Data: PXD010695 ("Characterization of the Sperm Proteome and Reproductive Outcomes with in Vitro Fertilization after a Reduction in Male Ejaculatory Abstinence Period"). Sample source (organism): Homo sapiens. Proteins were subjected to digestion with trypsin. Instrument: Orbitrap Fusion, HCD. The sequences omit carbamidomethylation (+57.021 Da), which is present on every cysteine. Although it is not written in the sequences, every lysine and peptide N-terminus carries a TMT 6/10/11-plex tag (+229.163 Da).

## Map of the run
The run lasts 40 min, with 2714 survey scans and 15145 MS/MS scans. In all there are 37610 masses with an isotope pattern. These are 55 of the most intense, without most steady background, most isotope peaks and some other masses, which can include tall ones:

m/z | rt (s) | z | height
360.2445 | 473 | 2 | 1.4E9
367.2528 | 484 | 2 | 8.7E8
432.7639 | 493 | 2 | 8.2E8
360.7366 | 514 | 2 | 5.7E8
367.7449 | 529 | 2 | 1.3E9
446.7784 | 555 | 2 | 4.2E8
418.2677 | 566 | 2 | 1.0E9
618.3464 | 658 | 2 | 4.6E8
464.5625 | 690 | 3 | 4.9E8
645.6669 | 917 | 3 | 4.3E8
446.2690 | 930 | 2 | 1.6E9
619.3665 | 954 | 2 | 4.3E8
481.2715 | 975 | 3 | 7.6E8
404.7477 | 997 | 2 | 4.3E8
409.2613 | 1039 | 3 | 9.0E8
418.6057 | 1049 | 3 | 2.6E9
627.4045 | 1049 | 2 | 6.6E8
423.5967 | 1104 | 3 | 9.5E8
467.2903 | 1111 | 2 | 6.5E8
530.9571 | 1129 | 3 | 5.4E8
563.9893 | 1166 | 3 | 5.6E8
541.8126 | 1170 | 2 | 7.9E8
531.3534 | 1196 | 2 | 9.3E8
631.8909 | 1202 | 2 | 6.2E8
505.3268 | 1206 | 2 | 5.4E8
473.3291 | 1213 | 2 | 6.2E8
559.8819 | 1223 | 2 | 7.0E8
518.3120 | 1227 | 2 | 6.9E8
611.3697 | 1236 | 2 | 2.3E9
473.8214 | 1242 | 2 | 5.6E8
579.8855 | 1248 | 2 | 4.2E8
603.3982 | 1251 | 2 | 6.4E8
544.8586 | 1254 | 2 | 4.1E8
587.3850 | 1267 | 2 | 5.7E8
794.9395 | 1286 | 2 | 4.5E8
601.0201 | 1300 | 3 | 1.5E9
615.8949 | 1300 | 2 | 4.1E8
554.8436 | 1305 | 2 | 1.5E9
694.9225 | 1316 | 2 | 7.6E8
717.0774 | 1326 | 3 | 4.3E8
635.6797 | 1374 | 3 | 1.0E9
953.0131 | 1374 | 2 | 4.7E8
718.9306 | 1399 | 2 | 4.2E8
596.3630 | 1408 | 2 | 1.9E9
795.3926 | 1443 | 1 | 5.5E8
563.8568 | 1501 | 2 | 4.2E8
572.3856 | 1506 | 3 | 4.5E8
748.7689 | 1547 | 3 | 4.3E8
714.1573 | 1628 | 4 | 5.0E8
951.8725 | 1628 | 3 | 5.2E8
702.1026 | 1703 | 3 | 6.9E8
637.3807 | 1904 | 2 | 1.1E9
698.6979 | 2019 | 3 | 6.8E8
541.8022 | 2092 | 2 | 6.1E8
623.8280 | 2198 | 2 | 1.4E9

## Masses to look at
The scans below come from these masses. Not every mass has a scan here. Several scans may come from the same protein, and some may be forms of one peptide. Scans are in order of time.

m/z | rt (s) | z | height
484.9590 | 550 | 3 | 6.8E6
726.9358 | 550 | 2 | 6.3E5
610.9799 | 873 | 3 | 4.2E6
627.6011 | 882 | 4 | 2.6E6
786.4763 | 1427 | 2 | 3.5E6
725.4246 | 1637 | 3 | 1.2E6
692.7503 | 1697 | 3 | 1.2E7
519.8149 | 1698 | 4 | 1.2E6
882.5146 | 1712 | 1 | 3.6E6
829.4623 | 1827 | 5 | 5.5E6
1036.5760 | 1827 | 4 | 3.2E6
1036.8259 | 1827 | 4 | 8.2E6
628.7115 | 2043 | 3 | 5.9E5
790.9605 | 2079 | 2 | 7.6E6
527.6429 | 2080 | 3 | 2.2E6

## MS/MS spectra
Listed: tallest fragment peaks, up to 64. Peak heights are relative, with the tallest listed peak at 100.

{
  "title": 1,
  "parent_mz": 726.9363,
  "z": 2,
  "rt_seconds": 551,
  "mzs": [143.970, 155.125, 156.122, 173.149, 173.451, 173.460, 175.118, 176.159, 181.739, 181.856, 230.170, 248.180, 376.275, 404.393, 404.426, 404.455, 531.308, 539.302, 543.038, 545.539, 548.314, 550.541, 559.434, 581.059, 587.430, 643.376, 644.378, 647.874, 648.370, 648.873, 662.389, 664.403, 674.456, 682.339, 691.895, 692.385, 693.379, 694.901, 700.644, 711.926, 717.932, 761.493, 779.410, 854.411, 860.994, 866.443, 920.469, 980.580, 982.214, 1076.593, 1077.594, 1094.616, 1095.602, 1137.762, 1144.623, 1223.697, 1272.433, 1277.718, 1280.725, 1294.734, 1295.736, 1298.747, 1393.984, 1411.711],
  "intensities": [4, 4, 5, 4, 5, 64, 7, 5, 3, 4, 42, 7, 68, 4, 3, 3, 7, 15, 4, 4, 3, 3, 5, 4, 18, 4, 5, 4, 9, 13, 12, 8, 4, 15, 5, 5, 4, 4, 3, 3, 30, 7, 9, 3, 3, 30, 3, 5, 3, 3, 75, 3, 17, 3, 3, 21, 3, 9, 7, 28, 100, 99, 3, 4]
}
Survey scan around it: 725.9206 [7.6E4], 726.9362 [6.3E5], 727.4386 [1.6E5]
Putative peptide: KSSGSGDK
Probability correct: 0.95
Peak annotations: [(376.275, "y(1)"), (692.385, "y(5)"), (779.410, "y(6)"), (866.443, "y(7)"), (587.430, "b(1)"), (674.456, "b(2)"), (761.493, "b(3)"), (1077.594, "b(7)"), (539.302, "b(7)²⁺"), (559.434, "a(1)"), (717.932, "precursor-H2O²⁺"), (230.170, "tag ion")]

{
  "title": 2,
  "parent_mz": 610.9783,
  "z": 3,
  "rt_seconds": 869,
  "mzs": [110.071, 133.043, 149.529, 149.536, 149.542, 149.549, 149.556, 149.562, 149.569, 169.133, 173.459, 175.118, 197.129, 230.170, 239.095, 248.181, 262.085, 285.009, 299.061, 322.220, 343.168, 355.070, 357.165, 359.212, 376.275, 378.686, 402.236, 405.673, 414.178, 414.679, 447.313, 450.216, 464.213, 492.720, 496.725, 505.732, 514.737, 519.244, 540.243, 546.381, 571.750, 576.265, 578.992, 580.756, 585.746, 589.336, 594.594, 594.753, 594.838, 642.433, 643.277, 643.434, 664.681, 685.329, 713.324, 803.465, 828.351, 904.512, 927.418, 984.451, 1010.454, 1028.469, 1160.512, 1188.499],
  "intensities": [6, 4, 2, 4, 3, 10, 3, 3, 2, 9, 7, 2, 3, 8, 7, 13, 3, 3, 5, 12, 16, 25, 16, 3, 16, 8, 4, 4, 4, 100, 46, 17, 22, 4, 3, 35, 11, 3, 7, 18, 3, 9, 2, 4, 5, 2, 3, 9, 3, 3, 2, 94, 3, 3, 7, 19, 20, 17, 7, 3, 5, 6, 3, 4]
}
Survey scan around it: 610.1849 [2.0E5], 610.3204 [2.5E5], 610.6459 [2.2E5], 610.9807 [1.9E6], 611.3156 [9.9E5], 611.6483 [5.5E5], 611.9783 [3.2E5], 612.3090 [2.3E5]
Putative peptide: ECGHDVTCPVAK
Probability correct: 0.99
Peak annotations: [(376.275, "y(1)"), (447.313, "y(2)"), (546.381, "y(3)"), (643.434, "y(4)"), (322.220, "y(4)²⁺"), (803.465, "y(5)"), (402.236, "y(5)²⁺"), (904.512, "y(6)"), (359.212, "b(1)"), (519.244, "b(2)"), (576.265, "b(3)"), (713.324, "b(4)"), (357.165, "b(4)²⁺"), (828.351, "b(5)"), (414.679, "b(5)²⁺"), (927.418, "b(6)"), (464.213, "b(6)²⁺"), (1028.469, "b(7)"), (514.737, "b(7)²⁺"), (1188.499, "b(8)"), (594.753, "b(8)²⁺"), (643.277, "b(9)²⁺"), (405.673, "b(5)-H2O²⁺"), (1010.454, "b(7)-H2O"), (505.732, "b(7)-H2O²⁺"), (585.746, "b(8)-H2O²⁺"), (685.329, "a(4)"), (169.133, "internal-PV-CO"), (197.129, "internal-PV"), (262.085, "internal-TC"), (110.071, "imm H"), (133.043, "imm C(cam)"), (230.170, "tag ion")]

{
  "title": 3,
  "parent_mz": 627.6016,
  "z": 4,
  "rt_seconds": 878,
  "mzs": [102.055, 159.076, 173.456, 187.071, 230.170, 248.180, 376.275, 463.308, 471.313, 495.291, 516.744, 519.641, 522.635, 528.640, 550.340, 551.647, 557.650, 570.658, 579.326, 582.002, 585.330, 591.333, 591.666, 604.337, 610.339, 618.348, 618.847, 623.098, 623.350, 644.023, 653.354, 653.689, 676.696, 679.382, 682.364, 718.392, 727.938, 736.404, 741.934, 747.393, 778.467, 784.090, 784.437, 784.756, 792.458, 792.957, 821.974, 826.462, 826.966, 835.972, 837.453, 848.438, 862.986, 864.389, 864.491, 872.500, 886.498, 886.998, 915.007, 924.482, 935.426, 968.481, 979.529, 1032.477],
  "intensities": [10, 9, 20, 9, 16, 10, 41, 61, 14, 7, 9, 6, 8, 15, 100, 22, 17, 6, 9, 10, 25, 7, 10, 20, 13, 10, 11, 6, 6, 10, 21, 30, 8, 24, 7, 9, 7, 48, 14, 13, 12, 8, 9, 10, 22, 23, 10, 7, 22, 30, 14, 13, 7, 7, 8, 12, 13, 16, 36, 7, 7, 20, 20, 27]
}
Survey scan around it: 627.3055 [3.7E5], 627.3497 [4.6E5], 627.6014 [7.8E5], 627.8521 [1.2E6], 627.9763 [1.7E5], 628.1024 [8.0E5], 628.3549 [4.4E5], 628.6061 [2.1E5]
Putative peptide: GKPRPWQSSTSTGESSK
Probability correct: 0.99
Peak annotations: [(376.275, "y(1)"), (463.308, "y(2)"), (550.340, "y(3)"), (679.382, "y(4)"), (736.404, "y(5)"), (837.453, "y(6)"), (924.482, "y(7)"), (741.934, "b(9)²⁺"), (792.458, "b(10)²⁺"), (528.640, "b(10)³⁺"), (835.972, "b(11)²⁺"), (557.650, "b(11)³⁺"), (886.498, "b(12)²⁺"), (591.333, "b(12)³⁺"), (915.007, "b(13)²⁺"), (610.339, "b(13)³⁺"), (979.529, "b(14)²⁺"), (653.354, "b(14)³⁺"), (682.364, "b(15)³⁺"), (718.392, "y(5)-H2O"), (826.966, "b(11)-H2O²⁺"), (623.098, "precursor-H2O⁴⁺"), (623.350, "precursor-NH3⁴⁺"), (159.076, "internal-TG"), (187.071, "internal-GE"), (102.055, "imm E"), (230.170, "tag ion"), (591.666, "b(12)³⁺ M+1"), (653.689, "b(14)³⁺ M+1"), (792.957, "b(10)²⁺ M+1"), (886.998, "b(12)²⁺ M+1")]

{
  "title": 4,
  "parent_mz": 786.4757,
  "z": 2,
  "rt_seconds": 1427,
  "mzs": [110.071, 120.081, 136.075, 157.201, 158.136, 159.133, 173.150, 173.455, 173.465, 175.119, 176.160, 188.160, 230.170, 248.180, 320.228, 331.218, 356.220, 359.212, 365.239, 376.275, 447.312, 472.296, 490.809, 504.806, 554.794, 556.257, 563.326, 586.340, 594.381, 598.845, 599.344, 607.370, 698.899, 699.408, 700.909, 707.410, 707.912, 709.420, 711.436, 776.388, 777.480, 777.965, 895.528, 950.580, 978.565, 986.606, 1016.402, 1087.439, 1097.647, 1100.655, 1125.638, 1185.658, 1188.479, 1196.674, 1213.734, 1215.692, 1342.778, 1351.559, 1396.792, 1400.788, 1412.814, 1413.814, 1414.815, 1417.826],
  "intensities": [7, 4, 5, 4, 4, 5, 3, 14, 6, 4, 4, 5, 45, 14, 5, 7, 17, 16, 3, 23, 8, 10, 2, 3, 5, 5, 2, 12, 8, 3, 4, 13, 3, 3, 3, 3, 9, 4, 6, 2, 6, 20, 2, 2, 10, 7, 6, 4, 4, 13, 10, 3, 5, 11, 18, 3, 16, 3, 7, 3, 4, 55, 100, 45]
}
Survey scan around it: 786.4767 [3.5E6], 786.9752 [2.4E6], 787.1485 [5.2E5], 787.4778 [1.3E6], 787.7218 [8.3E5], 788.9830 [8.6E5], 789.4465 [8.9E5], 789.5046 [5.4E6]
Putative peptide: no confident match

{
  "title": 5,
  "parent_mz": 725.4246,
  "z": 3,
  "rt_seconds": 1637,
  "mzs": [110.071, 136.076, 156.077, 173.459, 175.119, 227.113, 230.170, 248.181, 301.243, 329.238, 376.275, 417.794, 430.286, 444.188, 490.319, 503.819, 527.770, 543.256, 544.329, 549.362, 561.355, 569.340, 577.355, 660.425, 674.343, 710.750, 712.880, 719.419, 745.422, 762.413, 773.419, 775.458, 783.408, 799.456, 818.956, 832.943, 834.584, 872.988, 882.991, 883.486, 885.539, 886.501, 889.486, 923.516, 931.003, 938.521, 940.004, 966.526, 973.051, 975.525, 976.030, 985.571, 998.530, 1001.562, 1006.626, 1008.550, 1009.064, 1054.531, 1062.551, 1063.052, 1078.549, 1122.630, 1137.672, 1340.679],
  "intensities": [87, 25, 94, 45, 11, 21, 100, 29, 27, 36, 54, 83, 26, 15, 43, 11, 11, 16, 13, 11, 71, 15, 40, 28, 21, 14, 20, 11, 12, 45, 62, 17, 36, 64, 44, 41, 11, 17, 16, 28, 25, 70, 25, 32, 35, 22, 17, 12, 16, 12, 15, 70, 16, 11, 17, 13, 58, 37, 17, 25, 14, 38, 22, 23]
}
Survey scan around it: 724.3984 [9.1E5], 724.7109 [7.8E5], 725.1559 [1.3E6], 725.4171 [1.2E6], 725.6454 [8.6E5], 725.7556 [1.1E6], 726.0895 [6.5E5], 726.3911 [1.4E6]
Putative peptide: VTFPTYVMGDTKK
Probability correct: 0.99
Peak annotations: [(376.275, "y(1)"), (834.584, "y(3)"), (417.794, "y(3)²⁺"), (1006.626, "y(5)"), (503.819, "y(5)²⁺"), (1137.672, "y(6)"), (569.340, "y(6)²⁺"), (799.456, "y(10)²⁺"), (872.988, "y(11)²⁺"), (923.516, "y(12)²⁺"), (329.238, "b(1)"), (430.286, "b(2)"), (577.355, "b(3)"), (775.458, "b(5)"), (938.521, "b(6)"), (1340.679, "b(10)"), (301.243, "a(1)"), (549.362, "a(3)"), (719.419, "precursor-H2O³⁺"), (136.076, "imm Y"), (230.170, "tag ion")]

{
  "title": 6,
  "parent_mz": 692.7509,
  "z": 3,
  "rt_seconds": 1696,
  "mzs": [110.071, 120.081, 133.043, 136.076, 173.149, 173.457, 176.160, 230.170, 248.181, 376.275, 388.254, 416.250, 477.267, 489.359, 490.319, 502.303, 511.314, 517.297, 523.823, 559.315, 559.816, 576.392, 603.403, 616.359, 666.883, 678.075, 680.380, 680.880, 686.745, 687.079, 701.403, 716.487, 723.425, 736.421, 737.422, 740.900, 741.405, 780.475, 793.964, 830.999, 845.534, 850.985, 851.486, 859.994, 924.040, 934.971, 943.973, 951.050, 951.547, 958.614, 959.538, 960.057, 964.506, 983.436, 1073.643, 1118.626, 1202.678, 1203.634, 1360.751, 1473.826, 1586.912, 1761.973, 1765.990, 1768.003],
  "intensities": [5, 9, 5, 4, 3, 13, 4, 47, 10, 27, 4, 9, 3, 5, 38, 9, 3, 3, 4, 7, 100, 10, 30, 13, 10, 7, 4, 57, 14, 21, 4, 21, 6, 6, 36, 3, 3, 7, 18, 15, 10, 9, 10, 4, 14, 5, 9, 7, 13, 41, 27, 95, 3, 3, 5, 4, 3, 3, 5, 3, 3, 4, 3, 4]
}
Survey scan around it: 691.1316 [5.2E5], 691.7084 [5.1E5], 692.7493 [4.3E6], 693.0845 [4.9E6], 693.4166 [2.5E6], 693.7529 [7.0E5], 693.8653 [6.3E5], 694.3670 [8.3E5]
Putative peptide: WTKEDLELINK
Probability correct: 0.99
Peak annotations: [(376.275, "y(1)"), (490.319, "y(2)"), (603.403, "y(3)"), (716.487, "y(4)"), (845.534, "y(5)"), (958.614, "y(6)"), (1073.643, "y(7)"), (1202.678, "y(8)"), (780.475, "y(9)²⁺"), (830.999, "y(10)²⁺"), (416.250, "b(1)"), (517.297, "b(2)"), (502.303, "b(4)²⁺"), (1118.626, "b(5)"), (559.816, "b(5)²⁺"), (616.359, "b(6)²⁺"), (1360.751, "b(7)"), (680.880, "b(7)²⁺"), (1473.826, "b(8)"), (737.422, "b(8)²⁺"), (1586.912, "b(9)"), (793.964, "b(9)²⁺"), (850.985, "b(10)²⁺"), (388.254, "a(1)"), (686.745, "precursor-H2O³⁺"), (687.079, "precursor-NH3³⁺"), (230.170, "tag ion"), (851.486, "b(10)²⁺ M+1")]

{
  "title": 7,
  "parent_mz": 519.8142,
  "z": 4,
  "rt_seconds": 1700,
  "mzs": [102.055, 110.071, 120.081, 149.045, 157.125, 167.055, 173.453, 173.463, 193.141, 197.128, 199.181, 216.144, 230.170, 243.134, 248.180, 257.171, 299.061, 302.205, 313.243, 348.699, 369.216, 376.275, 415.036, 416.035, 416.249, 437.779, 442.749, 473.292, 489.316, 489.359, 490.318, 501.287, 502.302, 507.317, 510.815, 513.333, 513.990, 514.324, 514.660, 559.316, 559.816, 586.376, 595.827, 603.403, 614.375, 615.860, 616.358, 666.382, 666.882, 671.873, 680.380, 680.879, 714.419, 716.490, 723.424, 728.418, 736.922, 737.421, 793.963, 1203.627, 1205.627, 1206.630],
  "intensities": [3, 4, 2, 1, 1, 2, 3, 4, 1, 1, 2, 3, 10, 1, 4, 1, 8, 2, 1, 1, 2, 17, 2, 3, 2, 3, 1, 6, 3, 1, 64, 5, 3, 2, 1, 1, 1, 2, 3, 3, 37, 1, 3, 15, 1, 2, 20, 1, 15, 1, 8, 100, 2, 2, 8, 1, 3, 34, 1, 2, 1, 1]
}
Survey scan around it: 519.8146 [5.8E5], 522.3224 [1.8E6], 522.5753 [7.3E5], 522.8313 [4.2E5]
The same neutral mass as scan 6, in a different charge state and at about the same time. Recurring here: that scan's b(6)²⁺, b(7)²⁺, b(8)²⁺, b(9)²⁺, y(1), y(2), y(3) and y(4).
Putative peptide: WTKEDLELINK
Probability correct: 0.99
Peak annotations: [(376.275, "y(1)"), (490.318, "y(2)"), (603.403, "y(3)"), (302.205, "y(3)²⁺"), (716.490, "y(4)"), (416.249, "b(1)"), (437.779, "b(3)²⁺"), (502.302, "b(4)²⁺"), (559.816, "b(5)²⁺"), (616.358, "b(6)²⁺"), (680.879, "b(7)²⁺"), (737.421, "b(8)²⁺"), (793.963, "b(9)²⁺"), (473.292, "y(2)-NH3"), (586.376, "y(3)-NH3"), (671.873, "b(7)-H2O²⁺"), (728.418, "b(8)-H2O²⁺"), (243.134, "internal-LE"), (102.055, "imm E"), (230.170, "tag ion")]

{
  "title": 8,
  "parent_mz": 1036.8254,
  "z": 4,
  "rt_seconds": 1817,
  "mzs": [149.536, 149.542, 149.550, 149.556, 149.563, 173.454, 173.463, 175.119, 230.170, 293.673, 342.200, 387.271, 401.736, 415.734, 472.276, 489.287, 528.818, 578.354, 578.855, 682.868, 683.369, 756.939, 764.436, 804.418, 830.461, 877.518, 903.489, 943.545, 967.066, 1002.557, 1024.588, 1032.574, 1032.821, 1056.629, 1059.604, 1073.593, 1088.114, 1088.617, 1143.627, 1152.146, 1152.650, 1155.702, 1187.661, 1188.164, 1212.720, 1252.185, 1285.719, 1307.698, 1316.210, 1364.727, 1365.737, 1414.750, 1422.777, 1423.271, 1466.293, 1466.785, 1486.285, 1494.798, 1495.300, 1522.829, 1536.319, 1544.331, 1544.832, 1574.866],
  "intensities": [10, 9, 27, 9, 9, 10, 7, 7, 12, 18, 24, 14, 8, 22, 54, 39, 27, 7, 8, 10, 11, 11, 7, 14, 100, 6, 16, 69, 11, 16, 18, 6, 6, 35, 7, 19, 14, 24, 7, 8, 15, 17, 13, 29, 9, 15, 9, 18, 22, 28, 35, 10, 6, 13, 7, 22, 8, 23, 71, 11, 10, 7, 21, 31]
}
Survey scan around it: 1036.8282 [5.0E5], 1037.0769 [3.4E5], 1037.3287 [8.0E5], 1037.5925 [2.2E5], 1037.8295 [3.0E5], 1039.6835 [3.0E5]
Putative peptide: TSAPPFILVGSNVQEAQGWKPLPGHAVVSQSDVLR picked at isotope +1
Probability correct: 0.98
Peak annotations: [(175.119, "y(1)"), (387.271, "y(3)"), (804.418, "y(7)"), (903.489, "y(8)"), (1002.557, "y(9)"), (1073.593, "y(10)"), (1364.727, "y(13)"), (682.868, "y(13)²⁺"), (1574.866, "y(15)"), (1059.604, "y(17)²⁺"), (1088.114, "y(18)²⁺"), (1152.146, "y(19)²⁺"), (1187.661, "y(20)²⁺"), (1252.185, "y(21)²⁺"), (1316.210, "y(22)²⁺"), (1365.737, "y(23)²⁺"), (1422.777, "y(24)²⁺"), (1466.293, "y(25)²⁺"), (1494.798, "y(26)²⁺"), (1544.331, "y(27)²⁺"), (489.287, "b(3)"), (830.461, "b(6)"), (943.545, "b(7)"), (1056.629, "b(8)"), (1155.702, "b(9)"), (1212.720, "b(10)"), (1143.627, "y(19)-NH3²⁺"), (1307.698, "y(22)-NH3²⁺"), (1486.285, "y(26)-NH3²⁺"), (230.170, "tag ion"), (683.369, "y(13)²⁺ M+1"), (1088.617, "y(18)²⁺ M+1"), (1152.650, "y(19)²⁺ M+1"), (1188.164, "y(20)²⁺ M+1"), (1423.271, "y(24)²⁺ M+1"), (1466.785, "y(25)²⁺ M+1"), (1495.300, "y(26)²⁺ M+1"), (1544.832, "y(27)²⁺ M+1")]

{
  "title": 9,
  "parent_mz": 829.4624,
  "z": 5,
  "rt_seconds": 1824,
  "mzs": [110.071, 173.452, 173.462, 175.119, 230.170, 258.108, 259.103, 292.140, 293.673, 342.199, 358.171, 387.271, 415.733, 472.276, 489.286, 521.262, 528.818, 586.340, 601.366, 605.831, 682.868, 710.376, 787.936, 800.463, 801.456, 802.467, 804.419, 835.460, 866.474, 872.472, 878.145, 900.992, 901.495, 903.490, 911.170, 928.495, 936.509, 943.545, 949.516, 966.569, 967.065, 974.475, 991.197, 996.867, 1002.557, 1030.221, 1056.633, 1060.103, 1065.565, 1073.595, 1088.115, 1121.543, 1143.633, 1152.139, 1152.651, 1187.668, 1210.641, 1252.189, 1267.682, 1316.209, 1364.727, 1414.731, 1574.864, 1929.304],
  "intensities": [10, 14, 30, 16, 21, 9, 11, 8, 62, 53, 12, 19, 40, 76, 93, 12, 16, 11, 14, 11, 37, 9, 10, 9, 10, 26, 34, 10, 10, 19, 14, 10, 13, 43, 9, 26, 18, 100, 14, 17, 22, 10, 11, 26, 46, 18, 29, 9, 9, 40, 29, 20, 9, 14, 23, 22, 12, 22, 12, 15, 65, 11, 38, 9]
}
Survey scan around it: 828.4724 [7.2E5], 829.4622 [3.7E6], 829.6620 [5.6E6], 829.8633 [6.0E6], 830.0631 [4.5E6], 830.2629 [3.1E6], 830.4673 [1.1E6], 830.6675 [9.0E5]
Putative peptide: TSAPPFILVGSNVQEAQGWKPLPGHAVVSQSDVLR
Probability correct: 0.99
Peak annotations: [(175.119, "y(1)"), (387.271, "y(3)"), (804.419, "y(7)"), (903.490, "y(8)"), (1002.557, "y(9)"), (1073.595, "y(10)"), (605.831, "y(11)²⁺"), (1267.682, "y(12)"), (1364.727, "y(13)"), (682.868, "y(13)²⁺"), (1574.864, "y(15)"), (787.936, "y(15)²⁺"), (966.569, "y(16)²⁺"), (1088.115, "y(18)²⁺"), (1152.139, "y(19)²⁺"), (1187.668, "y(20)²⁺"), (1252.189, "y(21)²⁺"), (1316.209, "y(22)²⁺"), (996.867, "y(26)³⁺"), (489.286, "b(3)"), (586.340, "b(4)"), (943.545, "b(7)"), (1056.633, "b(8)"), (1143.633, "y(19)-NH3²⁺"), (258.108, "internal-QE"), (259.103, "internal-GSN"), (292.140, "internal-PGH"), (358.171, "internal-VGSN"), (601.366, "internal-GWK"), (110.071, "imm H"), (230.170, "tag ion"), (967.065, "y(16)²⁺ M+1"), (1152.651, "y(19)²⁺ M+1")]

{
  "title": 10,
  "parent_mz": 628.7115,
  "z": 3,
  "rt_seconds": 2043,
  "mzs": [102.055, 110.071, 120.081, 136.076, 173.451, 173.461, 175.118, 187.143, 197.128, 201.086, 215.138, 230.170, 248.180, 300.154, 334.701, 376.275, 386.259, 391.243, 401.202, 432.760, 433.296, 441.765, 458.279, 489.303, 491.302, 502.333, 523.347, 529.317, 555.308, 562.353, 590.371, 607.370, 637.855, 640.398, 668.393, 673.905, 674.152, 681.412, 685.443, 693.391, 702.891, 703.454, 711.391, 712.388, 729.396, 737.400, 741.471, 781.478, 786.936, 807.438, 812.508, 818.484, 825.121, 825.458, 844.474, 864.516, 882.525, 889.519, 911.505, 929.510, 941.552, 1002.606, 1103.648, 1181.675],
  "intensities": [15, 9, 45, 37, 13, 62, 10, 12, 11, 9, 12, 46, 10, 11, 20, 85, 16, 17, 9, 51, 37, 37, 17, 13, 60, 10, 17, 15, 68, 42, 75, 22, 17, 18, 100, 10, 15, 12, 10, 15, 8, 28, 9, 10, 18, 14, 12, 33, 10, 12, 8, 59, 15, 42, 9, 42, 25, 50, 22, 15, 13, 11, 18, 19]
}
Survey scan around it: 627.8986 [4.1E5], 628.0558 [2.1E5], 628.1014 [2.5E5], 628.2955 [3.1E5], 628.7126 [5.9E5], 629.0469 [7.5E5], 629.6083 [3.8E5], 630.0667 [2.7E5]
Putative peptide: GGPNIITLADIVKD
Probability correct: 0.99
Peak annotations: [(491.302, "y(2)"), (590.371, "y(3)"), (703.454, "y(4)"), (818.484, "y(5)"), (889.519, "y(6)"), (1002.606, "y(7)"), (1103.648, "y(8)"), (555.308, "b(4)"), (668.393, "b(5)"), (781.478, "b(6)"), (882.525, "b(7)"), (1181.675, "b(10)"), (685.443, "y(4)-H2O"), (864.516, "b(7)-H2O"), (640.398, "a(5)"), (300.154, "internal-LAD"), (401.202, "internal-TLAD"), (230.170, "tag ion")]

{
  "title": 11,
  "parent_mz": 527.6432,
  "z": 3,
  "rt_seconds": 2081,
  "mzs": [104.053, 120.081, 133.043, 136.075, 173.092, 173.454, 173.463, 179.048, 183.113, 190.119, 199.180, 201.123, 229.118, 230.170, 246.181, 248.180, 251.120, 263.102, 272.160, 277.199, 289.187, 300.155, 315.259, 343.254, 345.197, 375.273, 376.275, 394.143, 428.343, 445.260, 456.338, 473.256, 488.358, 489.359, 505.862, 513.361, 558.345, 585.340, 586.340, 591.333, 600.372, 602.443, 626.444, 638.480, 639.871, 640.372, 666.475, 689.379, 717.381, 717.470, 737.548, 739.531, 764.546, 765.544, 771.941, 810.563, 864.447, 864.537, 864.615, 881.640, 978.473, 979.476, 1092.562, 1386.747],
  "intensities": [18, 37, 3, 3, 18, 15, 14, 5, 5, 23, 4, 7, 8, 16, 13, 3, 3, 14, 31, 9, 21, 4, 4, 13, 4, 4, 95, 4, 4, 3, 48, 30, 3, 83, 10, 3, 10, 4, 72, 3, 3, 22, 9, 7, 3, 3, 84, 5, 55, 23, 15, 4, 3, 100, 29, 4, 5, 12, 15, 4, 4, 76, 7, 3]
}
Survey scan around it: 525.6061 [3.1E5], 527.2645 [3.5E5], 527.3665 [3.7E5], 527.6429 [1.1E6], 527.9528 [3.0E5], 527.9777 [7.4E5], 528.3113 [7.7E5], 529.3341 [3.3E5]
Putative peptide: DQLMFDLLK
Probability correct: 0.99
Peak annotations: [(376.275, "y(1)"), (489.359, "y(2)"), (602.443, "y(3)"), (717.470, "y(4)"), (864.537, "y(5)"), (345.197, "b(1)"), (473.256, "b(2)"), (586.340, "b(3)"), (717.381, "b(4)"), (864.447, "b(5)"), (979.476, "b(6)"), (1092.562, "b(7)"), (445.260, "a(2)"), (558.345, "a(3)"), (201.123, "internal-DL-CO"), (229.118, "internal-DL"), (263.102, "internal-FD"), (394.143, "internal-MFD"), (104.053, "imm M"), (120.081, "imm F"), (230.170, "tag ion")]

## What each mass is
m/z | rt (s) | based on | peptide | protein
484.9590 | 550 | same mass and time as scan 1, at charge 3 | KSSGSGDK | CABYR (or a close relative)
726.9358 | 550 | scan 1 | KSSGSGDK | CABYR (or a close relative)
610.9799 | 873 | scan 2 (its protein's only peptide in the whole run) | ECGHDVTCPVAK | TUBGCP2 (rests on one peptide)
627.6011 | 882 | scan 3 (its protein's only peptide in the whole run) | GKPRPWQSSTSTGESSK | SPATA31C1 (or a close relative) (rests on one peptide)
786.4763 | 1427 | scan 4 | unknown | -
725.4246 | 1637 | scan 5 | VTFPTYVMGDTKK | CABYR
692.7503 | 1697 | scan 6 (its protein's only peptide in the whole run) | WTKEDLELINK | MVK (rests on one peptide)
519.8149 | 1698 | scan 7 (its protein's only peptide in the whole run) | WTKEDLELINK | MVK (rests on one peptide)
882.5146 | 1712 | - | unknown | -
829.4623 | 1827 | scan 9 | TSAPPFILVGSNVQEAQGWKPLPGHAVVSQSDVLR | CABYR
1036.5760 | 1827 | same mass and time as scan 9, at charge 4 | TSAPPFILVGSNVQEAQGWKPLPGHAVVSQSDVLR | CABYR
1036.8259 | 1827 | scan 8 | TSAPPFILVGSNVQEAQGWKPLPGHAVVSQSDVLR picked at isotope +1 | CABYR
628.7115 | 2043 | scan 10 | GGPNIITLADIVKD | CSNK2A1 (or a close relative)
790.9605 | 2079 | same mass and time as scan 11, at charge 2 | DQLMFDLLK | BIRC6
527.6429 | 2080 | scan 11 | DQLMFDLLK | BIRC6

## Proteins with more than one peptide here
- Scans 1, 5, 8 and 9: 3 peptides of Isoform 3 of Calcium-binding tyrosine phosphorylation-regulated protein (CABYR, O75952-3). These scans cover residues 242-289 and 344-351 of its 379 residues. 1 of the peptides could also come from a close relative.